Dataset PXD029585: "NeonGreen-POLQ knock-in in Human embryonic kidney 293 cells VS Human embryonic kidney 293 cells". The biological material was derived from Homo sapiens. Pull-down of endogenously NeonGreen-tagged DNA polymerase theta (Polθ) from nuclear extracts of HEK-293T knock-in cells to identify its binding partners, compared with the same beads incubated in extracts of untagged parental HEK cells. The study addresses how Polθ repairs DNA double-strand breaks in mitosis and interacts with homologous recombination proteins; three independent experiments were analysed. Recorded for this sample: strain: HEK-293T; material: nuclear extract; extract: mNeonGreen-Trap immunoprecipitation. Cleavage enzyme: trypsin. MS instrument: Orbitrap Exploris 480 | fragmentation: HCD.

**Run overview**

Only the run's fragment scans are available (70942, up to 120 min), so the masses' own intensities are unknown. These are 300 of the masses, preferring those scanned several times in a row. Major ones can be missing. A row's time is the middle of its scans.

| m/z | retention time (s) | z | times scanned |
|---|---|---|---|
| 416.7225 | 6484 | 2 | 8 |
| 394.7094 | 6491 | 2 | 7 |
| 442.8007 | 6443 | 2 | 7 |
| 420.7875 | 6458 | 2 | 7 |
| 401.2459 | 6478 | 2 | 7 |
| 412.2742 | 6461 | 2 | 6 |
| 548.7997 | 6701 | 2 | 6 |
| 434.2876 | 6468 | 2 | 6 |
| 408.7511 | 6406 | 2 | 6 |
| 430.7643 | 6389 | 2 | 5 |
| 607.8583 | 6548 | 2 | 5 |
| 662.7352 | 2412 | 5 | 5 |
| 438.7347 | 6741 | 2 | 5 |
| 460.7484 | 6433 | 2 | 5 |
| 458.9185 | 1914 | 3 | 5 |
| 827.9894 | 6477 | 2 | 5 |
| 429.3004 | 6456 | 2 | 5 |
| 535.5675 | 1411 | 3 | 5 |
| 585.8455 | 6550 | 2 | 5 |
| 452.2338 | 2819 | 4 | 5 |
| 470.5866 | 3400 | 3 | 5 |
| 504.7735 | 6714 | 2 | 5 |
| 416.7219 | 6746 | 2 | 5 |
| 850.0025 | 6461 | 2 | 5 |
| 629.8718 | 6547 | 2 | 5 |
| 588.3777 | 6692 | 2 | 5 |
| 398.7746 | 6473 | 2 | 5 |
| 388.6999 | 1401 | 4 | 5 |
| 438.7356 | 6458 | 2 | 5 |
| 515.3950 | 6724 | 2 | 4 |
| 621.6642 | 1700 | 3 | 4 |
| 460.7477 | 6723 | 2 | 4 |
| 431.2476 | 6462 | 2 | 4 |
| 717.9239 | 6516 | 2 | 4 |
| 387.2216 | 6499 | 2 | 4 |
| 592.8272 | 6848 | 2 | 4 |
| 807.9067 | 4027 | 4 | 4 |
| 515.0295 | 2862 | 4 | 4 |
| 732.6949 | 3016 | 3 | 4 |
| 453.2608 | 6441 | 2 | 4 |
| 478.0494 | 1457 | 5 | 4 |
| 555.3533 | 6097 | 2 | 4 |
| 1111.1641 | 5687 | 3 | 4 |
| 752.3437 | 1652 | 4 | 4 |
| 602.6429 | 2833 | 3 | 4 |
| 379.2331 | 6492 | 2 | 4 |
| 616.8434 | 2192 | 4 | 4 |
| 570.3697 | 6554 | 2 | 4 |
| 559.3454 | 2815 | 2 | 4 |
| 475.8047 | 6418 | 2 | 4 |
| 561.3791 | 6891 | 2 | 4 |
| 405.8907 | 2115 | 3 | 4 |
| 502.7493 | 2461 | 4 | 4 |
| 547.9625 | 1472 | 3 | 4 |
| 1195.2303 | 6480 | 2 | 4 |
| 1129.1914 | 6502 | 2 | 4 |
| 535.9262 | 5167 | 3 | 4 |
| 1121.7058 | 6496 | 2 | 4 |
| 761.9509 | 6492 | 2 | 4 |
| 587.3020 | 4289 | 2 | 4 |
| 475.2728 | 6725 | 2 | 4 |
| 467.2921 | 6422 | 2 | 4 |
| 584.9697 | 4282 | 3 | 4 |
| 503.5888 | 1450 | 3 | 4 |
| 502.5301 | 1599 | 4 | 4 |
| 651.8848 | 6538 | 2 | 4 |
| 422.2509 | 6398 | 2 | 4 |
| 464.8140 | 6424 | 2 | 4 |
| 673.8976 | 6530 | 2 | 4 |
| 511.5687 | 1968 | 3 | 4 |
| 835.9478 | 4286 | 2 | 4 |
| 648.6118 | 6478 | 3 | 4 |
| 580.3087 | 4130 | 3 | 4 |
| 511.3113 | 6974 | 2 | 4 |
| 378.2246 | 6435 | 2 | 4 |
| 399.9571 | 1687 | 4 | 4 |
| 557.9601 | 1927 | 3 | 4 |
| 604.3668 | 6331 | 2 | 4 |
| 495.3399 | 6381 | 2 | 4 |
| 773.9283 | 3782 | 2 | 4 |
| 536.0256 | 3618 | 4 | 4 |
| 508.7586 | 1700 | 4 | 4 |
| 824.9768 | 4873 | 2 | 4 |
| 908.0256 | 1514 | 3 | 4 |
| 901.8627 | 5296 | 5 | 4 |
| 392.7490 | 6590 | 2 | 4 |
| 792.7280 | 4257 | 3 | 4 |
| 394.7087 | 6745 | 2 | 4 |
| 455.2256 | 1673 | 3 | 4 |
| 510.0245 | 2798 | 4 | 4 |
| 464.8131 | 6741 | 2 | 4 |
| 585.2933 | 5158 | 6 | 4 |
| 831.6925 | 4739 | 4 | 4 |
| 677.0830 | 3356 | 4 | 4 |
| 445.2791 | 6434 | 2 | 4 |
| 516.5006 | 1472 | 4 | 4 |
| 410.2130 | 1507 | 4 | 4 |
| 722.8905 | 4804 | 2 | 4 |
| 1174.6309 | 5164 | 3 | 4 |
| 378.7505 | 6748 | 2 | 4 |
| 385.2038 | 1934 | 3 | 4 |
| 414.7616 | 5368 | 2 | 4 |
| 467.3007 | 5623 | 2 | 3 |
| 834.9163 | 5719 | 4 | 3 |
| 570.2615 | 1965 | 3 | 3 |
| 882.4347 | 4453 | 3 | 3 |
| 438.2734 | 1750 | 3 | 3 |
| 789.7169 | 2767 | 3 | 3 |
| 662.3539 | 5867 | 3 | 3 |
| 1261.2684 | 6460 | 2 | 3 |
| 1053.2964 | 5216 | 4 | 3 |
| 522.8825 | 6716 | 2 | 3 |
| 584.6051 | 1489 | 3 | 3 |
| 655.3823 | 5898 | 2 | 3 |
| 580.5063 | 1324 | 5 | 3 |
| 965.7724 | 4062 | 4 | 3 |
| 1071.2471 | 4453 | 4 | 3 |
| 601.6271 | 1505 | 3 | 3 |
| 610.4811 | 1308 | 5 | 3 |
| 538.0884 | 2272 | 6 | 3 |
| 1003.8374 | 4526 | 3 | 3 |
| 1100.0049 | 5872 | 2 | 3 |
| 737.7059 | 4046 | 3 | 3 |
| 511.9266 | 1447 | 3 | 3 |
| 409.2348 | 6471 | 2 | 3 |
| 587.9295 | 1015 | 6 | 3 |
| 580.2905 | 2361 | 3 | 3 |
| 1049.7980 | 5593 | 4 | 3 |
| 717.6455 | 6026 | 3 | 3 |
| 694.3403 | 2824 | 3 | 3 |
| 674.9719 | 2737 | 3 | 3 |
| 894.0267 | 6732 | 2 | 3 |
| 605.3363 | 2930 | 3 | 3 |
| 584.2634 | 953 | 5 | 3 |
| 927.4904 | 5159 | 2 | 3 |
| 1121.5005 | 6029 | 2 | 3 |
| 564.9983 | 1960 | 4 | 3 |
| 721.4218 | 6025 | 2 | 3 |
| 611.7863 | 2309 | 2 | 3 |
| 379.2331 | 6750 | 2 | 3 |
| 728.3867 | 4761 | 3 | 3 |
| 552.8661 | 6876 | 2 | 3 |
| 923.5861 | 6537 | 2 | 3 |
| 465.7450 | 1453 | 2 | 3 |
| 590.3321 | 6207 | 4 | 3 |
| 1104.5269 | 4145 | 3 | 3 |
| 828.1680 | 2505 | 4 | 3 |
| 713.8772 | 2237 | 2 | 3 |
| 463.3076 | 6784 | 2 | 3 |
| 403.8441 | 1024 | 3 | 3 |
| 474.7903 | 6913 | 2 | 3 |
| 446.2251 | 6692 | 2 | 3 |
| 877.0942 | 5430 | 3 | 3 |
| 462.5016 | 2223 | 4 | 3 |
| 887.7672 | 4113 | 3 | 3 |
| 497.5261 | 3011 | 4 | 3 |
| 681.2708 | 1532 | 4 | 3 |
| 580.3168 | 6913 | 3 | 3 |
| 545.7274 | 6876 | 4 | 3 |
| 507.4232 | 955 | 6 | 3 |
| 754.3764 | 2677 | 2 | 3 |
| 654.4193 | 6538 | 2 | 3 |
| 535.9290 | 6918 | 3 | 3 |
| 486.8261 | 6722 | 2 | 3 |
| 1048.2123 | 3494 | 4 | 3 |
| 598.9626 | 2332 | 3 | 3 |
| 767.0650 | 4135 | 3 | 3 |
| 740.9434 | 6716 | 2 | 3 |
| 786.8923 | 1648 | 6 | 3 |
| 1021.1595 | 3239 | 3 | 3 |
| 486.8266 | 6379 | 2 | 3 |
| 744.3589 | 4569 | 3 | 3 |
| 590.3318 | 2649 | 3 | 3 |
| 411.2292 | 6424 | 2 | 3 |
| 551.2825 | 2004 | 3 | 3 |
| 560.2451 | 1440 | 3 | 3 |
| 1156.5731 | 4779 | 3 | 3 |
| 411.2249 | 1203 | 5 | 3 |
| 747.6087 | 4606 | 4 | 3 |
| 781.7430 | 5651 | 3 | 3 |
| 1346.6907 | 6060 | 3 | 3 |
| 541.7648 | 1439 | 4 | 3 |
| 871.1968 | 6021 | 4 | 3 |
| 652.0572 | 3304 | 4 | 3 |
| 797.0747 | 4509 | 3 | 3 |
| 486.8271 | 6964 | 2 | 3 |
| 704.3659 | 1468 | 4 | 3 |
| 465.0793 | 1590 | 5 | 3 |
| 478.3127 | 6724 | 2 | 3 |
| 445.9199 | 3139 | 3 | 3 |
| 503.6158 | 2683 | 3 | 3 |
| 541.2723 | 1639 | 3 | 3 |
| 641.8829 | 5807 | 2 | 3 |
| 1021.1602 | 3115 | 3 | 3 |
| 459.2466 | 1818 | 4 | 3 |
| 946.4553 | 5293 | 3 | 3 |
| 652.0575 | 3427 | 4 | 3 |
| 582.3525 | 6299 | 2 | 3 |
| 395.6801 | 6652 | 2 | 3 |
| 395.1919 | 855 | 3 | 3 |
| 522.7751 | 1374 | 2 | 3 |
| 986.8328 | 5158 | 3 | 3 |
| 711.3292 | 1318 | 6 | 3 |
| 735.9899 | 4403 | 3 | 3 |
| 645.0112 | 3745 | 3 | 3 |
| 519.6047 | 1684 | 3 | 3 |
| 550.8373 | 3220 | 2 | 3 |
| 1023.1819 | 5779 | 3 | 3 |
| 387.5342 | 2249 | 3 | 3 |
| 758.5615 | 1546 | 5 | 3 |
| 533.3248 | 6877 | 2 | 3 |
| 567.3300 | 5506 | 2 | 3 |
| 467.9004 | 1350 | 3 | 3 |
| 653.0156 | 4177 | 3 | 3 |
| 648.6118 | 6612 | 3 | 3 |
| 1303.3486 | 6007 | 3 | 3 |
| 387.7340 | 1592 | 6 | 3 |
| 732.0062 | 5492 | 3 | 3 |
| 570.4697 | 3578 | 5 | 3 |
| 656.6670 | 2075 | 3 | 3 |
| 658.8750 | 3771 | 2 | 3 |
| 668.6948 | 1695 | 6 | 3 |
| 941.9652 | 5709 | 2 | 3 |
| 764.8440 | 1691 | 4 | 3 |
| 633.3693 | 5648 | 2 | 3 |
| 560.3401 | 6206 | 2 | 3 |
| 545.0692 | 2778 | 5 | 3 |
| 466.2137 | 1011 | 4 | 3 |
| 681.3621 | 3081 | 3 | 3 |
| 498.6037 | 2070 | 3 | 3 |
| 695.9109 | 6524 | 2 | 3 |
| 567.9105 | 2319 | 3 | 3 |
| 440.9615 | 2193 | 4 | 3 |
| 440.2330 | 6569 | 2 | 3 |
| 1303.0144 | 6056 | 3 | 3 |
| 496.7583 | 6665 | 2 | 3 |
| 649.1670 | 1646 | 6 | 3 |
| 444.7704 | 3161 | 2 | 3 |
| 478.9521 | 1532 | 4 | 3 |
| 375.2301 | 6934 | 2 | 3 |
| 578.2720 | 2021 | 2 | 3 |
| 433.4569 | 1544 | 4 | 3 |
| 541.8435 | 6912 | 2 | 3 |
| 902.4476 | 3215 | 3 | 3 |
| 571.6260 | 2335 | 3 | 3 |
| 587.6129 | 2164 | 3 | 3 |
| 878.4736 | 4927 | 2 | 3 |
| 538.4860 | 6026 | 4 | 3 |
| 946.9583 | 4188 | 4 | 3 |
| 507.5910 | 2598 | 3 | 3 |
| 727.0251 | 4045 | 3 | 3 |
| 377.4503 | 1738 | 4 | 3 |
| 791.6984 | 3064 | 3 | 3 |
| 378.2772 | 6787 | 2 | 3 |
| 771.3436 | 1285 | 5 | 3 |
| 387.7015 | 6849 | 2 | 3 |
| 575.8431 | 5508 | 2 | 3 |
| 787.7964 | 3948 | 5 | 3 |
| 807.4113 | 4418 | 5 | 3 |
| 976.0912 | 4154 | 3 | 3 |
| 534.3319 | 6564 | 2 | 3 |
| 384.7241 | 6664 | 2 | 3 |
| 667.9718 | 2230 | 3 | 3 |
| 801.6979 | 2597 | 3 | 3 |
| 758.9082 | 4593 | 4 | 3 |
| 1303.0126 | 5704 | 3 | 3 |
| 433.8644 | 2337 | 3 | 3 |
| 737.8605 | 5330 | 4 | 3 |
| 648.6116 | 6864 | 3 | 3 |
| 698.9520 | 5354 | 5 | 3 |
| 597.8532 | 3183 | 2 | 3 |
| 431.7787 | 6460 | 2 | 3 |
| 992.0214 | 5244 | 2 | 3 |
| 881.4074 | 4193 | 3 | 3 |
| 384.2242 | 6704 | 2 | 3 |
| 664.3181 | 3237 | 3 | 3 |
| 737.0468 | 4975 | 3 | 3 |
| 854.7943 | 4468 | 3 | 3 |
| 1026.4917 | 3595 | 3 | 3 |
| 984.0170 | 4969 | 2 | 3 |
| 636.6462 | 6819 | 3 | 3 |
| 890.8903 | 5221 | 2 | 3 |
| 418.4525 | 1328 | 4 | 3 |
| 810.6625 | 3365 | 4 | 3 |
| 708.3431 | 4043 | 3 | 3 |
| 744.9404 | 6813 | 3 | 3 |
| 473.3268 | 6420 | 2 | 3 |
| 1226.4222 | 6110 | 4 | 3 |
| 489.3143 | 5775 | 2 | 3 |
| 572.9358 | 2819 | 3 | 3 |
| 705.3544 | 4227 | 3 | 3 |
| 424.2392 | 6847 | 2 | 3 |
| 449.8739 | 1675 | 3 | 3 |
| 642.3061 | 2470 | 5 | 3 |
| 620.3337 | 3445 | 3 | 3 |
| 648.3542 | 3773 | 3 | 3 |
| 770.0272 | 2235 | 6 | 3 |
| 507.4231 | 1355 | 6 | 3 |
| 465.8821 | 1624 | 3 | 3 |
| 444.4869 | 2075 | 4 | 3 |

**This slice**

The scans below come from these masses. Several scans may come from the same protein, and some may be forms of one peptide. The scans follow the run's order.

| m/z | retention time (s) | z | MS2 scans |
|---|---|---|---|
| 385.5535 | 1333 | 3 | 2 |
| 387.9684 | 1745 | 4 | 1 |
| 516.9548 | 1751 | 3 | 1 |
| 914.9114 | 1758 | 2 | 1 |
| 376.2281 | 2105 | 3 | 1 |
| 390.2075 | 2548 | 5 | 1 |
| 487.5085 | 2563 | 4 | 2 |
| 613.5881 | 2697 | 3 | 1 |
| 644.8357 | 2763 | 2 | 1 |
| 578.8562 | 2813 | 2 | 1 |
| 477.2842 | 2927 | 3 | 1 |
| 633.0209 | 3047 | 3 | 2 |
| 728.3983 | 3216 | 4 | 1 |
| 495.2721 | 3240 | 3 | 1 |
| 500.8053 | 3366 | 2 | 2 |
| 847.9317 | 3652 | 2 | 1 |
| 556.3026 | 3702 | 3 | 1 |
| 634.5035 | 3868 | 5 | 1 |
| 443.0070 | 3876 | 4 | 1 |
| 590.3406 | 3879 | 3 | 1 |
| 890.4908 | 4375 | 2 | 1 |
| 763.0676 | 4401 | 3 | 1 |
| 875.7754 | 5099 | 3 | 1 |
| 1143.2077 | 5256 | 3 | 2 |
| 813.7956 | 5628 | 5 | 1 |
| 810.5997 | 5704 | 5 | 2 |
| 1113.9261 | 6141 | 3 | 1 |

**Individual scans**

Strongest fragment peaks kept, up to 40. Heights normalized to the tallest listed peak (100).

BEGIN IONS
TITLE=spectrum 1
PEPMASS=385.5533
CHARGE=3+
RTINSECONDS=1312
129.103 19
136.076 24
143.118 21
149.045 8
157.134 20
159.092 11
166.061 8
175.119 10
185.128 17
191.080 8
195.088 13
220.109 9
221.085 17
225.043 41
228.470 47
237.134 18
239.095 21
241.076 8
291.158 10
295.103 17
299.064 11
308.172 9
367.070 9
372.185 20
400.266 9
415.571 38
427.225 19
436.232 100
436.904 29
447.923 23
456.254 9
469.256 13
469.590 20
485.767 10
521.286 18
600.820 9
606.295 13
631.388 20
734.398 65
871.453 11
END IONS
Peak labels: {"y(6)": 631.388, "y(7)": 734.398, "y(8)": 871.453, "y(8)++": 436.232, "y(8)+++": 291.158, "y(9)++": 485.767, "y(10)++": 521.286, "b(2)": 185.128, "b(9)++": 469.256, "y(1)-H2O": 129.103, "y(8)-H2O++": 427.225, "a(2)": 157.134, "int AVH": 308.172}
Proposed sequence: IAVHCTVRGAK (near certain, 99%)

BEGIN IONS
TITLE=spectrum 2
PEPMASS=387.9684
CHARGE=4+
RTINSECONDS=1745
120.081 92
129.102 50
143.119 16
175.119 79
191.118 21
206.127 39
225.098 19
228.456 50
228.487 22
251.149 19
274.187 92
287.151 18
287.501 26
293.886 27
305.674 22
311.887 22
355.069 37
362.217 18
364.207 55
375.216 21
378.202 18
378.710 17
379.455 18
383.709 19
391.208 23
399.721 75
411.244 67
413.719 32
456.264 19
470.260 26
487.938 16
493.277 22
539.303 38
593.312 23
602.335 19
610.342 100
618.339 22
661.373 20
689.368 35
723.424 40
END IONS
Peak labels: {"y(1)": 175.119, "y(2)": 274.187, "y(3)": 411.244, "y(3)++": 206.127, "y(4)": 539.303, "y(5)": 610.342, "y(5)++": 305.674, "y(6)": 723.424, "y(6)++": 362.217, "y(7)+++": 287.501, "y(12)+++": 493.277, "b(3)": 375.216, "b(5)": 602.335, "b(6)": 689.368, "b(7)++": 413.719, "b(8)++": 470.260, "y(5)-NH3": 593.312, "a(2)": 191.118, "a(6)": 661.373, "p-NH3++++": 383.709, "int SH": 225.098, "int HL": 251.149, "immonium F": 120.081}
Proposed sequence: AFRLNSHLAQHVR (near certain, 99%)

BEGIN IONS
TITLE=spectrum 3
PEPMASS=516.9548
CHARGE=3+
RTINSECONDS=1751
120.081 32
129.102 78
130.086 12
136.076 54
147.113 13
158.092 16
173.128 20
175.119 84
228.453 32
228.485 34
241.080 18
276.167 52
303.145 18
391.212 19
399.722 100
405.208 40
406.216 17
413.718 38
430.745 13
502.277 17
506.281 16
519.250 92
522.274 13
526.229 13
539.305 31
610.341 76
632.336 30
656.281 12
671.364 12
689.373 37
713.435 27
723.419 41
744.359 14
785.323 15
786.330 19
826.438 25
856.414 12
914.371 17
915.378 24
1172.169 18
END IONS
The same neutral mass as scan 2, at another charge and at about the same time. The peaks in common include that scan's b(6), b(7)++, y(1), y(4), y(5) and y(6).
Peak labels: {"y(1)": 175.119, "y(4)": 539.305, "y(5)": 610.341, "y(6)": 723.419, "y(7)++": 430.745, "b(6)": 689.373, "b(7)": 826.438, "b(7)++": 413.718, "y(1)-NH3": 158.092, "y(4)-NH3": 522.274, "b(6)-H2O": 671.364, "b(7)-NH3++": 405.208, "immonium F": 120.081}
Proposed sequence: AFRLNSHLAQHVR (very likely, 90%)

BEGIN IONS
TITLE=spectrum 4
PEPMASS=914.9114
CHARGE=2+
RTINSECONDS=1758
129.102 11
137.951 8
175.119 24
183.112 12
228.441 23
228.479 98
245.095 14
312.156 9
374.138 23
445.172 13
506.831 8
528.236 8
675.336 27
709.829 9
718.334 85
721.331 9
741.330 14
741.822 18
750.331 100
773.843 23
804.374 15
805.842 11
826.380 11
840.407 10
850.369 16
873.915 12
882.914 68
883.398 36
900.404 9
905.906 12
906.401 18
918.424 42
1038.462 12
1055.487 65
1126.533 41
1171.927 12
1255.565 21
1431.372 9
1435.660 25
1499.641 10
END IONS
Peak labels: {"y(1)": 175.119, "y(6)": 675.336, "y(7)": 804.374, "y(8)": 918.424, "y(9)": 1055.487, "y(10)": 1126.533, "y(11)": 1255.565, "y(13)": 1499.641, "y(13)++": 750.331, "y(8)-H2O": 900.404, "y(9)-NH3": 1038.462, "y(13)-CH4SO": 1435.660, "y(13)-CH4SO++": 718.334, "y(13)-H2O++": 741.330, "y(13)-NH3++": 741.822, "y(14)-H2O++": 805.842, "b(2)-H2O": 183.112, "b(3)-H2O": 312.156, "p-CH4SO++": 882.914, "p-H2O++": 905.906, "p-NH3++": 906.401, "int PM(ox)": 245.095, "int EPM(ox)": 374.138, "int PM(ox)EA": 445.172}
Proposed sequence: ISEPM(ox)EAHNEGSNLER (near certain, 99%)

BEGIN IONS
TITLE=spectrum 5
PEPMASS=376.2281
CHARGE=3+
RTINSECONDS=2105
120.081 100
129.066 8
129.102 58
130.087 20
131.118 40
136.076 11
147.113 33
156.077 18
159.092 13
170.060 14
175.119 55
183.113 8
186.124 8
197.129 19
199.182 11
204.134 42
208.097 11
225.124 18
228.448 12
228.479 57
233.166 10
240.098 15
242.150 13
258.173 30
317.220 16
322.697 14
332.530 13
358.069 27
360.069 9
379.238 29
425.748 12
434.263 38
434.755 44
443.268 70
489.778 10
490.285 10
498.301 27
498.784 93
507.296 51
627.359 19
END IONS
Peak labels: {"y(1)": 175.119, "y(4)++": 258.173, "y(5)++": 322.697, "y(6)++": 379.238, "y(7)++": 443.268, "y(8)++": 507.296, "b(2)": 242.150, "y(5)-NH3": 627.359, "y(7)-H2O++": 434.263, "y(7)-NH3++": 434.755, "y(8)-NH3++": 498.784, "b(2)-NH3": 225.124}
Proposed sequence: LQQLEALRR (near certain, 99%)

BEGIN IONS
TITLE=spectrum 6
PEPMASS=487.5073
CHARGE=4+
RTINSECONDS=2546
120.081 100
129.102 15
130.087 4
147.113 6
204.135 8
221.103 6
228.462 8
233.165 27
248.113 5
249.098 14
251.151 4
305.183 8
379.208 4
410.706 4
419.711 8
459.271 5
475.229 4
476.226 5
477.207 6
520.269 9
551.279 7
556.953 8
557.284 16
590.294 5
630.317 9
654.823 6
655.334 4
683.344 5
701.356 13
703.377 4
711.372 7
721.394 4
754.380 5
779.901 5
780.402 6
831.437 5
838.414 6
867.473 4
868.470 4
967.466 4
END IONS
Peak labels: {"y(1)": 147.113, "y(2)": 204.135, "y(3)": 305.183, "y(6)": 630.317, "y(7)": 701.356, "y(8)": 838.414, "y(8)++": 419.711, "y(9)": 967.466, "y(12)++": 654.823, "y(13)++": 711.372, "y(14)++": 779.901, "y(14)+++": 520.269, "b(6)": 754.380, "b(7)": 867.473, "y(1)-H2O": 129.102, "y(1)-NH3": 130.087, "y(7)-H2O": 683.344, "y(8)-H2O++": 410.706, "y(9)-H2O++": 475.229, "a(2)": 233.165, "int HL": 251.151, "int IQH": 379.208, "immonium F": 120.081, "y(14)++ M+1": 780.402, "b(7) M+1": 868.470}
Proposed sequence: FIQHLDLIEHASTHTGK (near certain, 99%)

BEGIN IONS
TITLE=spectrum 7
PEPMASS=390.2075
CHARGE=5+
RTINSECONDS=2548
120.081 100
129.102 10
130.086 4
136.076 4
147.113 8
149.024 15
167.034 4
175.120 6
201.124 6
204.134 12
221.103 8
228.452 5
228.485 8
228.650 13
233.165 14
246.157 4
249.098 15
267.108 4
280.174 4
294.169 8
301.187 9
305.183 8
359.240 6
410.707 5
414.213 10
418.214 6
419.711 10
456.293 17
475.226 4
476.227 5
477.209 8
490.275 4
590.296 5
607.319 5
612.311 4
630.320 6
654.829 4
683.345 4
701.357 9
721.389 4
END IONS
Same neutral mass as scan 6, at another charge and at about the same time. Shared peaks include scan 6's y(1), y(2), y(3), y(6), y(7), y(8)++ and y(12)++.
Peak labels: {"y(1)": 147.113, "y(2)": 204.134, "y(3)": 305.183, "y(6)": 630.320, "y(7)": 701.357, "y(8)++": 419.711, "y(12)++": 654.829, "y(1)-H2O": 129.102, "y(1)-NH3": 130.086, "y(6)-H2O": 612.311, "y(7)-H2O": 683.345, "y(8)-H2O++": 410.707, "y(9)-H2O++": 475.226, "a(2)": 233.165, "int EH-H2O": 249.098, "int EH": 267.108, "immonium F": 120.081}
Proposed sequence: FIQHLDLIEHASTHTGK (very likely, 90%)

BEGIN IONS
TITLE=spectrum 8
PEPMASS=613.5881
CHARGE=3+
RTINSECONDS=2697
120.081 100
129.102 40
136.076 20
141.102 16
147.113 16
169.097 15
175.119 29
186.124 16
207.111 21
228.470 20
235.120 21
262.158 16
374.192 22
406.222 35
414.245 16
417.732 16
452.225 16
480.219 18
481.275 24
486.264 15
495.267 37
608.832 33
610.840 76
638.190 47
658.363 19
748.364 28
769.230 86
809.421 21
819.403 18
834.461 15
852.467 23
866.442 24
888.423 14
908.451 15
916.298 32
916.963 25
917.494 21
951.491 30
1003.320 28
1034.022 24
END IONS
Peak labels: {"y(1)": 147.113, "y(7)": 769.230, "y(8)": 916.298, "y(9)": 1003.320, "y(1)-H2O": 129.102, "y(2)-H2O": 186.124, "b(7)-NH3": 748.364, "b(7)-H2O++": 374.192, "b(8)-NH3": 819.403, "immonium F": 120.081}
Proposed sequence: QIVHTGEASFM(ox)CD(-h2o)DCGK (long shot, 20%) or QIVHTGEASFM(ox)CDD(-h2o)CGK (long shot, 20%) or something unlisted (toss-up, 60%)
The doubt is over which residue is modified.

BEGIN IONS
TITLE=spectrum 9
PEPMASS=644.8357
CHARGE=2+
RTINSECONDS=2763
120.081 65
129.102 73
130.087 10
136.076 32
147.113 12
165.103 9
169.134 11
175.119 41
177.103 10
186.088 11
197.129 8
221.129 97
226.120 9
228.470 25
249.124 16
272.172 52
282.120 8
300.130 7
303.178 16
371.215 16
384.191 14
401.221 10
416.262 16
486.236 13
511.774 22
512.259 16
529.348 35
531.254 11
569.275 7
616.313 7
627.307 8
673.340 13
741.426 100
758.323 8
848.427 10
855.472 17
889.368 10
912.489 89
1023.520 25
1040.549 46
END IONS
Peak labels: {"y(1)": 175.119, "y(2)": 303.178, "y(3)": 416.262, "y(4)": 529.348, "y(6)": 741.426, "y(6)++": 371.215, "y(7)": 855.472, "y(8)": 912.489, "y(9)": 1040.549, "b(2)": 249.124, "y(9)-NH3": 1023.520, "y(9)-H2O++": 511.774, "a(2)": 221.129, "int QG": 186.088, "int QGN": 300.130, "immonium F": 120.081}
Proposed sequence: TFQGNPDLIQR (near certain, 99%)

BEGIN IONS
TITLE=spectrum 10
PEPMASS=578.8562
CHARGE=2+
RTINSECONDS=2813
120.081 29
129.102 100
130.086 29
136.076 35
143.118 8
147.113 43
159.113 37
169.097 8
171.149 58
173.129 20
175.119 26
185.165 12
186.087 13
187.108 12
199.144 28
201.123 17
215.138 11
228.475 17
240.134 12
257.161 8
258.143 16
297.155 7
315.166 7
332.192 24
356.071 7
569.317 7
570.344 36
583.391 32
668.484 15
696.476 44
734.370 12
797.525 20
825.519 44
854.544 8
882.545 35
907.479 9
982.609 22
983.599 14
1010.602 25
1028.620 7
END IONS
Peak labels: {"y(1)": 147.113, "y(3)": 332.192, "b(5)": 583.391, "b(6)": 696.476, "b(7)": 825.519, "b(8)": 882.545, "b(9)": 1010.602, "y(1)-H2O": 129.102, "y(1)-NH3": 130.086, "y(2)-H2O": 257.161, "y(2)-NH3": 258.143, "y(3)-NH3": 315.166, "a(6)": 668.484, "a(7)": 797.525, "a(8)": 854.544, "a(9)": 982.609, "p-NH3++": 570.344}
Proposed sequence: RILSLLEGQK (near certain, 99%)

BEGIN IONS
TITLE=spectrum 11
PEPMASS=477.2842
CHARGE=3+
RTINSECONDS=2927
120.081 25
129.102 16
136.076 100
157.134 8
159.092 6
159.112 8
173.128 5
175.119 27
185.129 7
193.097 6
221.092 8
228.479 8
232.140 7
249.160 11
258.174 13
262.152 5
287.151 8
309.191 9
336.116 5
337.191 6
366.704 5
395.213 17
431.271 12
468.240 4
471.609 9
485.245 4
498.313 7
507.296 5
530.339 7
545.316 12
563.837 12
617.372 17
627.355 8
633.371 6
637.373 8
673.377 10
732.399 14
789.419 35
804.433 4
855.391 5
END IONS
Relative to scan 5, the neutral mass is about 303.17 Da heavier. Recurring here: scan 5's y(1), y(4)++ and y(8)++. Shifted by that mass: scan 5's b(2) to 545.316 (b(4) here).
Peak labels: {"y(1)": 175.119, "y(4)++": 258.174, "y(8)++": 507.296, "y(9)++": 563.837, "b(4)": 545.316, "b(5)": 673.377, "b(5)++": 337.191, "y(4)-NH3": 498.313, "y(5)-NH3": 627.355, "y(10)-NH3++": 633.371, "b(2)-NH3": 287.151, "p-NH3+++": 471.609, "immonium F": 120.081}
Proposed sequence: FRLQQLEALRR (near certain, 99%)

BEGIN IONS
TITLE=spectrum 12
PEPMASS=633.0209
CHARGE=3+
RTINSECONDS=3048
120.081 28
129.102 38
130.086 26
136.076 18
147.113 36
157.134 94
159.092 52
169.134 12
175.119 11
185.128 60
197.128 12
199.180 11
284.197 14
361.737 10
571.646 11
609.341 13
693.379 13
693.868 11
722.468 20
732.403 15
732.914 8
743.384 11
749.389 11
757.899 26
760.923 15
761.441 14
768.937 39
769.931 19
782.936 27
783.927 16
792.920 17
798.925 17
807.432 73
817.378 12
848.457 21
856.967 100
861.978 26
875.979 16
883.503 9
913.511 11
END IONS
Peak labels: {"y(1)": 147.113, "y(11)++": 693.379, "y(12)++": 757.899, "y(13)++": 807.432, "y(14)++": 856.967, "y(14)+++": 571.646, "y(15)++": 913.511, "y(15)+++": 609.341, "b(2)": 185.128, "b(3)": 284.197, "b(14)++": 782.936, "b(15)++": 875.979, "y(1)-H2O": 129.102, "y(1)-NH3": 130.086, "y(12)-NH3++": 749.389, "y(13)-NH3++": 798.925, "y(14)-NH3++": 848.457, "a(2)": 157.134, "immonium W": 159.092}
Proposed sequence: ALVVEMSRPRPLNTWK (near certain, 99%)

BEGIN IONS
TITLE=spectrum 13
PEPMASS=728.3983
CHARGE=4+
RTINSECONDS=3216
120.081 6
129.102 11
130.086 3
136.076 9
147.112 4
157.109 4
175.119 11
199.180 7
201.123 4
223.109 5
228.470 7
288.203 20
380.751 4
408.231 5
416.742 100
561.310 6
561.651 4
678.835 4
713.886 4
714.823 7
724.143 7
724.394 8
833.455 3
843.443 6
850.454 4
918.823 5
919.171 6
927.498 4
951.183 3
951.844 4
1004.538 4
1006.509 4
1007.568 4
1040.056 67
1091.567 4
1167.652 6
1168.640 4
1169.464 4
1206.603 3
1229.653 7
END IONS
Peak labels: {"y(1)": 175.119, "y(11)": 1229.653, "y(18)++": 927.498, "y(20)++": 1040.056, "y(26)+++": 918.823, "b(7)++": 416.742, "b(16)+++": 561.310, "y(1)-H2O": 157.109, "b(7)-NH3++": 408.231, "p-NH3++++": 724.143, "int IS": 201.123, "immonium F": 120.081, "p-NH3++++ M+1": 724.394}
Proposed sequence: RPLPRPDPQGGSPGLRPPISPFSETVR (toss-up, 60%) or something unlisted (toss-up, 40%)

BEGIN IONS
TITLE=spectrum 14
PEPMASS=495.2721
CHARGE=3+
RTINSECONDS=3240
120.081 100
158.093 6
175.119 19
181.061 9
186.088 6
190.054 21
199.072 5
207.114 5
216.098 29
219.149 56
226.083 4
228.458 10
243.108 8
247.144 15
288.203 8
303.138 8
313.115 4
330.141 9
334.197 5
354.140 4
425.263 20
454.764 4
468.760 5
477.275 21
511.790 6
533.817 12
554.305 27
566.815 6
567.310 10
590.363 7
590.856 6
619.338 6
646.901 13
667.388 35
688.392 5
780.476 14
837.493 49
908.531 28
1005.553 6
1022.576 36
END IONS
Peak labels: {"y(1)": 175.119, "y(2)": 288.203, "y(3)": 425.263, "y(4)": 554.305, "y(5)": 667.388, "y(5)++": 334.197, "y(6)": 780.476, "y(7)": 837.493, "y(8)": 908.531, "y(8)++": 454.764, "y(9)": 1022.576, "y(9)++": 511.790, "y(11)++": 619.338, "b(2)": 247.144, "y(1)-NH3": 158.093, "y(9)-NH3": 1005.553, "y(10)-H2O++": 566.815, "y(10)-NH3++": 567.310, "a(2)": 219.149, "int NA": 186.088, "int SQ": 216.098, "int QN": 243.108, "int SQN": 330.141, "immonium F": 120.081}
Proposed sequence: VFSQNAGLLEHLR (near certain, 99%)

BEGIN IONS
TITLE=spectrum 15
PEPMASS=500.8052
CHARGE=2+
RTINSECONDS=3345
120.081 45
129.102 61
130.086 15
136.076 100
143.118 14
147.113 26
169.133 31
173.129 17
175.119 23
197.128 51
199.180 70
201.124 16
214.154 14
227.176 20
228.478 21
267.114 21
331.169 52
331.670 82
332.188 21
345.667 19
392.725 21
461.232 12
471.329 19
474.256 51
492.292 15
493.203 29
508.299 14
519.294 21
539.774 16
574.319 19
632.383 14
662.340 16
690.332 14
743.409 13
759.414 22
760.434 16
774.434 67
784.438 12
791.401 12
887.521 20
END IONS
Peak labels: {"y(1)": 147.113, "y(3)": 332.188, "y(4)": 461.232, "y(5)": 574.319, "y(7)": 774.434, "y(8)": 887.521, "b(2)": 227.176, "y(1)-H2O": 129.102, "y(1)-NH3": 130.086, "a(2)": 199.180, "p-NH3++": 492.292}
Proposed sequence: ILSLLEGQK (near certain, 99%)

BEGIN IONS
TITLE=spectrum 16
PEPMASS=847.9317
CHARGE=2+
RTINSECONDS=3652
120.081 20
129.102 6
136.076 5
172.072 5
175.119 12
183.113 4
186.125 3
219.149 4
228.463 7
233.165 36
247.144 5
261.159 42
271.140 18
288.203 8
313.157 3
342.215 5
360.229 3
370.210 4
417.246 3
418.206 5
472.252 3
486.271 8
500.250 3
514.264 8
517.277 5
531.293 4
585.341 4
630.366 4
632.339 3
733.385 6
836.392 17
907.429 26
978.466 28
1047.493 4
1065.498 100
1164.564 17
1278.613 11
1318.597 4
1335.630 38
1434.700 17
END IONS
Peak labels: {"y(1)": 175.119, "y(2)": 288.203, "y(5)": 632.339, "y(6)": 733.385, "y(7)": 836.392, "y(8)": 907.429, "y(9)": 978.466, "y(10)": 1065.498, "y(11)": 1164.564, "y(13)": 1335.630, "y(14)": 1434.700, "b(2)": 261.159, "b(3)": 360.229, "b(4)": 417.246, "b(5)": 531.293, "b(6)": 630.366, "b(13)": 1278.613, "y(10)-H2O": 1047.493, "y(13)-NH3": 1318.597, "b(3)-H2O": 342.215, "b(5)-NH3": 514.264, "a(2)": 233.165, "int GN": 172.072, "int FV-CO": 219.149, "int FV": 247.144, "int VGN": 271.140, "int VGNV": 370.210, "int FVGN": 418.206, "immonium F": 120.081}
Proposed sequence: IFVGNVSAACTSQELR (near certain, 99%)

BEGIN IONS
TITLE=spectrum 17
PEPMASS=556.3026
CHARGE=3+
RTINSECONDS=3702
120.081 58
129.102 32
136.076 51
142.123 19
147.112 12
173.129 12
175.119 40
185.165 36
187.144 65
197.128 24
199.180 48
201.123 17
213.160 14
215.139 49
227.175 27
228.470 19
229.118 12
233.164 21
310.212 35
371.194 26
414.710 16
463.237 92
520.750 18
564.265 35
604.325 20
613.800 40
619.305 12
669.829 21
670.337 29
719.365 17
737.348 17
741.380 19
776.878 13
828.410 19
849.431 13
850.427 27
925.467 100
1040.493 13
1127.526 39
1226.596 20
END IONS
Peak labels: {"y(1)": 175.119, "y(5)": 604.325, "y(6)": 741.380, "y(6)++": 371.194, "y(7)": 828.410, "y(7)++": 414.710, "y(8)": 925.467, "y(8)++": 463.237, "y(9)": 1040.493, "y(9)++": 520.750, "y(10)": 1127.526, "y(10)++": 564.265, "y(11)": 1226.596, "y(11)++": 613.800, "y(12)++": 670.337, "b(2)": 215.139, "b(2)-H2O": 197.128, "b(3)-H2O": 310.212, "a(2)": 187.144, "int IV-CO": 185.165, "int II-CO": 199.180, "int IV": 213.160, "int II": 227.175}
Proposed sequence: LTIIVSDPSHCNVLR (near certain, 99%)

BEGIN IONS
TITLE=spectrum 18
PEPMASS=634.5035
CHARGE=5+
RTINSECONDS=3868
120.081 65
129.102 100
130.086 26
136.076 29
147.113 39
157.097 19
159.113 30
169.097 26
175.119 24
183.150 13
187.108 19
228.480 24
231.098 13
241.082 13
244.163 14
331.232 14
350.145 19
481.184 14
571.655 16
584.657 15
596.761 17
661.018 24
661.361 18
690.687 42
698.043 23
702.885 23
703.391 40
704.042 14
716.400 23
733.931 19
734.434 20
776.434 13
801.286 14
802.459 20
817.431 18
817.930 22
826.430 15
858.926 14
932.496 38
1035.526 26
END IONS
Peak labels: {"y(1)": 147.113, "y(3)": 331.232, "y(13)++": 733.931, "y(14)++": 802.459, "y(17)+++": 661.018, "y(18)+++": 704.042, "b(2)": 231.098, "y(1)-H2O": 129.102, "y(1)-NH3": 130.086, "b(3)-H2O": 350.145, "b(4)-H2O": 481.184, "immonium F": 120.081, "y(13)++ M+1": 734.434}
Proposed sequence: ETHMMGNEEETEFHGLRFPLSHLDALK (very likely, 90%)

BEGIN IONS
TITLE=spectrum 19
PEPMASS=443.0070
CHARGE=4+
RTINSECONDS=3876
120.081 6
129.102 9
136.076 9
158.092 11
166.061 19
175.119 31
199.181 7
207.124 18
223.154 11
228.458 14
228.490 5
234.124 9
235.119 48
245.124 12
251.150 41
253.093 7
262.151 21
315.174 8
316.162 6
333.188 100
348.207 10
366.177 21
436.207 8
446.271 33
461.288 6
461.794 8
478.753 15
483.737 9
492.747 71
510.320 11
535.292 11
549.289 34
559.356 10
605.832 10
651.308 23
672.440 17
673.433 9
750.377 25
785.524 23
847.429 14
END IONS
Peak labels: {"y(1)": 175.119, "y(2)": 262.151, "y(3)": 333.188, "y(4)": 446.271, "y(5)": 559.356, "y(6)": 672.440, "y(7)": 785.524, "y(8)++": 461.794, "y(9)++": 510.320, "b(2)": 251.150, "b(3)": 366.177, "b(6)": 651.308, "b(7)": 750.377, "b(8)": 847.429, "b(9)++": 492.747, "b(10)++": 549.289, "b(11)++": 605.832, "y(1)-NH3": 158.092, "y(2)-NH3": 245.124, "y(3)-H2O": 315.174, "y(3)-NH3": 316.162, "b(9)-H2O++": 483.737, "a(2)": 223.154, "int PH-CO": 207.124, "int PH": 235.119, "int HD": 253.093, "int PHLI": 461.288}
Proposed sequence: LHDIDGVPHLILIASR (near certain, 99%)

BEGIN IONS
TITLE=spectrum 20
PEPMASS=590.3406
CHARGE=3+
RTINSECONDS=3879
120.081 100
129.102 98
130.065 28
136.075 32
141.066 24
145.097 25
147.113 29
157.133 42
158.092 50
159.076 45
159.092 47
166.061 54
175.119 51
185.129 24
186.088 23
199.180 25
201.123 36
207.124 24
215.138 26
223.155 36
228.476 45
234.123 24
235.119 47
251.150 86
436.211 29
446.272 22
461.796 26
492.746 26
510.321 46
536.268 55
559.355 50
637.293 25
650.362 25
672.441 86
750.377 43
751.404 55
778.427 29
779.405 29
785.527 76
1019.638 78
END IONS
The same neutral mass as scan 19, in a different charge state and at about the same time. Recurring here: that scan's b(9)++, y(1), y(4), y(5), y(6), y(7), y(8)++ and y(9)++.
Peak labels: {"y(1)": 175.119, "y(4)": 446.272, "y(5)": 559.355, "y(6)": 672.441, "y(7)": 785.527, "y(8)++": 461.796, "y(9)": 1019.638, "y(9)++": 510.321, "b(2)": 251.150, "b(7)": 750.377, "b(9)++": 492.746, "y(1)-NH3": 158.092, "a(2)": 223.155}
Proposed sequence: LHDIDGVPHLILIASR (near certain, 99%)

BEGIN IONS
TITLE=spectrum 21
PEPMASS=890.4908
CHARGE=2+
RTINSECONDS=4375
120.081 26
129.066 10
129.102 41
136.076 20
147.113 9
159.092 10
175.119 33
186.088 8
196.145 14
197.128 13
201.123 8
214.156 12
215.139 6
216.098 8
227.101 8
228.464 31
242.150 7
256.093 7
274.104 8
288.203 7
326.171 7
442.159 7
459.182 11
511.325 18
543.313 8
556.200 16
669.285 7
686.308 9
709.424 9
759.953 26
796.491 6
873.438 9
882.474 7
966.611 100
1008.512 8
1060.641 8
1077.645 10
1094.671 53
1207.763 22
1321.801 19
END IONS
Peak labels: {"y(1)": 175.119, "y(2)": 288.203, "y(8)": 966.611, "y(9)": 1094.671, "y(10)": 1207.763, "y(11)": 1321.801, "b(3)": 274.104, "b(5)": 459.182, "b(7)": 686.308, "y(9)-NH3": 1077.645, "b(3)-H2O": 256.093, "b(5)-NH3": 442.159, "b(6)-NH3": 556.200, "b(7)-NH3": 669.285, "int NA": 186.088, "int IQ-CO": 214.156, "int IQ": 242.150}
Proposed sequence: SGENANIQPNIQLILR (very likely, 90%)

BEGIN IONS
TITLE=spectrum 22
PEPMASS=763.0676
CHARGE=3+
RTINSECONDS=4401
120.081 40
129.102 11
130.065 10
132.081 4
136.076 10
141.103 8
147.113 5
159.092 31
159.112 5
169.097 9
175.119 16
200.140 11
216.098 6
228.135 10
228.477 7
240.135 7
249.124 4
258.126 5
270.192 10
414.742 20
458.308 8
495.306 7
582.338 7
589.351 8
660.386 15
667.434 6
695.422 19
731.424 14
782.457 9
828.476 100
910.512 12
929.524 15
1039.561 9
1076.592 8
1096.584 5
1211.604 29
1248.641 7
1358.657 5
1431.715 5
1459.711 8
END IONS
Peak labels: {"y(1)": 175.119, "y(4)": 458.308, "y(5)": 589.351, "y(6)": 660.386, "y(7)": 731.424, "y(8)": 828.476, "y(8)++": 414.742, "y(9)": 929.524, "y(10)": 1076.592, "y(12)": 1248.641, "b(2)": 270.192, "b(4)": 495.306, "b(5)": 582.338, "b(6)": 695.422, "b(7)": 782.457, "b(8)": 910.512, "b(9)": 1039.561, "b(10)": 1096.584, "b(11)": 1211.604, "b(13)": 1459.711, "a(13)": 1431.715, "int PA-CO": 141.103, "int PA": 169.097, "int QS": 216.098, "int PAA": 240.135, "int FT": 249.124, "immonium F": 120.081}
Proposed sequence: RLPQSLSQEGDFTPAAMGLLR (near certain, 99%)

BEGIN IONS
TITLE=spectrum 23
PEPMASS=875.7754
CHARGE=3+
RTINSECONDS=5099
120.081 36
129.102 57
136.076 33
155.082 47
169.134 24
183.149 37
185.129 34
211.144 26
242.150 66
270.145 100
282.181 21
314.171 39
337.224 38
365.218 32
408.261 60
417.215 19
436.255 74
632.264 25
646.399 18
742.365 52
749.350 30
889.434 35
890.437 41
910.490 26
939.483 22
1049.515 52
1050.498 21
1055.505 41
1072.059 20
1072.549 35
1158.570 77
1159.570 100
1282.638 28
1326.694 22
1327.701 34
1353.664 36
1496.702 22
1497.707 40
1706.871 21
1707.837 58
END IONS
Peak labels: {"y(10)": 1055.505, "y(12)": 1282.638, "y(13)": 1353.664, "y(21)++": 1049.515, "b(2)": 185.129, "b(3)": 314.171, "b(12)": 1159.570, "y(18)-NH3++": 890.437, "immonium F": 120.081}
Proposed sequence: LAELTPGFSGADIANICNEAALHAAR (very likely, 90%)

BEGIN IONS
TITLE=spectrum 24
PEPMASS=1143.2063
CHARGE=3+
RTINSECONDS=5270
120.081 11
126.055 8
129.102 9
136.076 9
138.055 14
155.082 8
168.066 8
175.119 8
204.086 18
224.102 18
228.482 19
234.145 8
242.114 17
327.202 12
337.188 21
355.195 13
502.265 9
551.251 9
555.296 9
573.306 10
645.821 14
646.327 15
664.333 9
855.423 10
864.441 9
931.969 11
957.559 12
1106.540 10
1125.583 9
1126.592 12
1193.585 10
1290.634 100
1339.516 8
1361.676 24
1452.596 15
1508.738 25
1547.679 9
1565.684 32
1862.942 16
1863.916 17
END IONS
Peak labels: {"y(2)": 234.145, "y(5)": 551.251, "y(6)": 664.333, "y(8)": 864.441, "y(11)": 1106.540, "y(12)": 1193.585, "y(13)": 1290.634, "y(13)++": 645.821, "y(14)": 1361.676, "y(15)": 1508.738, "y(19)": 1862.942, "y(19)++": 931.969, "b(13)": 1339.516, "b(14)": 1452.596, "b(15)": 1565.684, "y(1)-H2O": 129.102, "y(6)-H2O": 646.327, "b(15)-H2O": 1547.679, "int PG": 155.082, "int PGS-H2O": 224.102, "int PGS": 242.114, "int LPGS": 355.195, "int PGSIF": 502.265, "int PGSIFA": 573.306, "immonium F": 120.081}
Proposed sequence: MEEKEAGCSSETGLLPGSIFAPSGANSLLDMASK (very likely, 90%)

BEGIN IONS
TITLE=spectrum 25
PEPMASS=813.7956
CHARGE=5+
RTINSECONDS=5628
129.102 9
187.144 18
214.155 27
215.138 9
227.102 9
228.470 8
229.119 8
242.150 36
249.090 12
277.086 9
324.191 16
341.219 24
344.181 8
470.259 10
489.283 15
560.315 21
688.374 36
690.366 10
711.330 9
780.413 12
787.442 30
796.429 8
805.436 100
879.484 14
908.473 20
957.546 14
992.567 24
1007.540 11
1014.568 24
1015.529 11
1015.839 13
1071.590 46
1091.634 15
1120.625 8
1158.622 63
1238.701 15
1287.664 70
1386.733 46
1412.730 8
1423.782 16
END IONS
Peak labels: {"y(6)": 690.366, "y(16)++": 908.473, "y(23)++": 1287.664, "b(2)": 277.086, "y(1)-H2O": 129.102, "y(10)-NH3": 1158.622, "a(2)": 249.090}
Proposed sequence: M(ox)EPENKYLPELMAEKDSLDPSFTHAMQLLTAEIEK (toss-up, 50%) or MEPENKYLPELM(ox)AEKDSLDPSFTHAMQLLTAEIEK (long shot, 10%) or something unlisted (toss-up, 40%)
The doubt is over which residue is modified.
Likely co-fragmented peptide: GM(ox)GGAFVLVLYDEIK (2+), giving y(6) 780.413, y(7) 879.484, y(8) 992.567, y(9) 1091.634, y(10) 1238.701, y(13) 1423.782

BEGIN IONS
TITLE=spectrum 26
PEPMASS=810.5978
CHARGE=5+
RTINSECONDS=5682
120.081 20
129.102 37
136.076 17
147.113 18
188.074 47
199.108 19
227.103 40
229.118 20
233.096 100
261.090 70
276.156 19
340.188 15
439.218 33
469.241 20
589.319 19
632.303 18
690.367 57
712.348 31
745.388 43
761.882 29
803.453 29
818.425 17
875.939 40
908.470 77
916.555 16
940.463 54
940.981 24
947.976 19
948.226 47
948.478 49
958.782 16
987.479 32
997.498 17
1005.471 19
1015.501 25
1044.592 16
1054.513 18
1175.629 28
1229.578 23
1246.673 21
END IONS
Peak labels: {"y(1)": 147.113, "y(2)": 276.156, "y(5)": 589.319, "y(6)": 690.367, "y(7)": 803.453, "y(9)": 1044.592, "y(10)": 1175.629, "y(11)": 1246.673, "y(16)++": 908.470, "y(27)+++": 1015.501, "b(2)": 261.090, "b(8)": 1005.471, "b(25)+++": 958.782, "y(1)-H2O": 129.102, "a(2)": 233.096, "int EP-CO": 199.108, "int EP": 227.103, "int LD": 229.118, "int LPE": 340.188, "int PENK": 469.241, "int PENKY": 632.303, "int PENKYL": 745.388, "immonium F": 120.081, "immonium Y": 136.076}
Proposed sequence: MEPENKYLPELMAEKDSLDPSFTHAMQLLTAEIEK (very likely, 90%)

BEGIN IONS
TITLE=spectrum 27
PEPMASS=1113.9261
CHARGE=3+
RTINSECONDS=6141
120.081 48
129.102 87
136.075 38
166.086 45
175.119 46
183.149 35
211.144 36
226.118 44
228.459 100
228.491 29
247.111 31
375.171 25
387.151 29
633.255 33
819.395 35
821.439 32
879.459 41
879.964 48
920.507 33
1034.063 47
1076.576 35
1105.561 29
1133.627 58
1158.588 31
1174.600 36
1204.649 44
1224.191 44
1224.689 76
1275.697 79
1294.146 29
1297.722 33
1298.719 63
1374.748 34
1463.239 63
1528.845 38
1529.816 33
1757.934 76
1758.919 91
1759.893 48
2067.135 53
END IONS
Peak labels: {"y(1)": 175.119, "y(9)": 1105.561, "y(15)": 1757.934, "y(15)++": 879.459, "y(18)": 2067.135, "y(18)++": 1034.063, "y(22)++": 1224.191, "y(23)++": 1297.722, "b(2)": 247.111, "b(3)": 375.171, "b(5)": 633.255, "int QEE": 387.151, "immonium F": 120.081, "y(15)++ M+1": 879.964, "y(22)++ M+1": 1224.689}
Proposed sequence: VM(ox)QEEIFGPILPIVPVKNVDEAINFINER (very likely, 90%)

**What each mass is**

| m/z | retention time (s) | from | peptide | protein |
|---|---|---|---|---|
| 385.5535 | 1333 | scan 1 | IAVHCTVRGAK | RPL11 |
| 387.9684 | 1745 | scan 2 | AFRLNSHLAQHVR | ZSCAN26 |
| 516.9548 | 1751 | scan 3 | AFRLNSHLAQHVR | ZSCAN26 |
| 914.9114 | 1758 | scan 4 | ISEPM(ox)EAHNEGSNLER | ZSCAN26 |
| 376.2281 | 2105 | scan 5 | LQQLEALRR | ALDH3A2 |
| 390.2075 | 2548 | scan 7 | FIQHLDLIEHASTHTGK | ZSCAN26 |
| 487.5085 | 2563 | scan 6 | FIQHLDLIEHASTHTGK | ZSCAN26 |
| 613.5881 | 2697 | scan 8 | QIVHTGEASFM(ox)CD(-h2o)DCGK (only a guess) | ZNF16, if the peptide is right |
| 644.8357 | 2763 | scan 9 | TFQGNPDLIQR | ZNF16 |
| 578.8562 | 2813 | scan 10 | RILSLLEGQK | ALDH3A2 |
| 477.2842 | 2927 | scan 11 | FRLQQLEALRR | ALDH3A2 |
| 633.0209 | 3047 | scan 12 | ALVVEMSRPRPLNTWK | RBM14 |
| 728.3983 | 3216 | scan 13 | RPLPRPDPQGGSPGLRPPISPFSETVR (uncertain) | CBX6, if the peptide is right |
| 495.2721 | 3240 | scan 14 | VFSQNAGLLEHLR | ZSCAN26 |
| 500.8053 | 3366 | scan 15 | ILSLLEGQK | ALDH3A2 |
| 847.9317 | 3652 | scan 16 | IFVGNVSAACTSQELR | RBM14 |
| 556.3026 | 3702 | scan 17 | LTIIVSDPSHCNVLR | RPP30 |
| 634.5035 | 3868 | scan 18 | ETHMMGNEEETEFHGLRFPLSHLDALK | RIOX2 |
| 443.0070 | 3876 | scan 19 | LHDIDGVPHLILIASR | KMT5A |
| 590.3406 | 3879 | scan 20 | LHDIDGVPHLILIASR | KMT5A |
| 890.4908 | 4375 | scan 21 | SGENANIQPNIQLILR | MED24 |
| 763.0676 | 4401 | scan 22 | RLPQSLSQEGDFTPAAMGLLR | ZNF16 |
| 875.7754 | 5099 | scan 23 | LAELTPGFSGADIANICNEAALHAAR | SPG7 |
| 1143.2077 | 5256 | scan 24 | MEEKEAGCSSETGLLPGSIFAPSGANSLLDMASK | CWC25 |
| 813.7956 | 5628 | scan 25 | M(ox)EPENKYLPELMAEKDSLDPSFTHAMQLLTAEIEK (only a guess) | KHDRBS1, if the peptide is right |
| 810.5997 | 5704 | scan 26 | MEPENKYLPELMAEKDSLDPSFTHAMQLLTAEIEK | KHDRBS1 |
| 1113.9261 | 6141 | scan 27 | VM(ox)QEEIFGPILPIVPVKNVDEAINFINER | ALDH3A2 |

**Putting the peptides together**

- Scans 2, 3, 4, 6, 7 and 14: 4 peptides of Zinc finger and SCAN domain-containing protein 26 (ZSCAN26, Q16670). These scans cover residues 205-220, 240-256, 318-330 and 430-442 of its 478 residues.
- Scans 5, 10, 11, 15 and 27: 5 peptides of Aldehyde dehydrogenase family 3 member A2 (ALDH3A2, P51648). These scans cover residues 22-32, 290-299 and 327-355 of its 485 residues.
- Scans 9 and 22: 2 peptides of Zinc finger protein 16 (ZNF16, P17020). These scans cover residues 125-145 and 217-227 of its 682 residues. Scan 8 may belong here too.
- Scans 12 and 16: 2 peptides of RNA-binding protein 14 (RBM14, Q96PK6). These scans cover residues 65-96 of its 669 residues.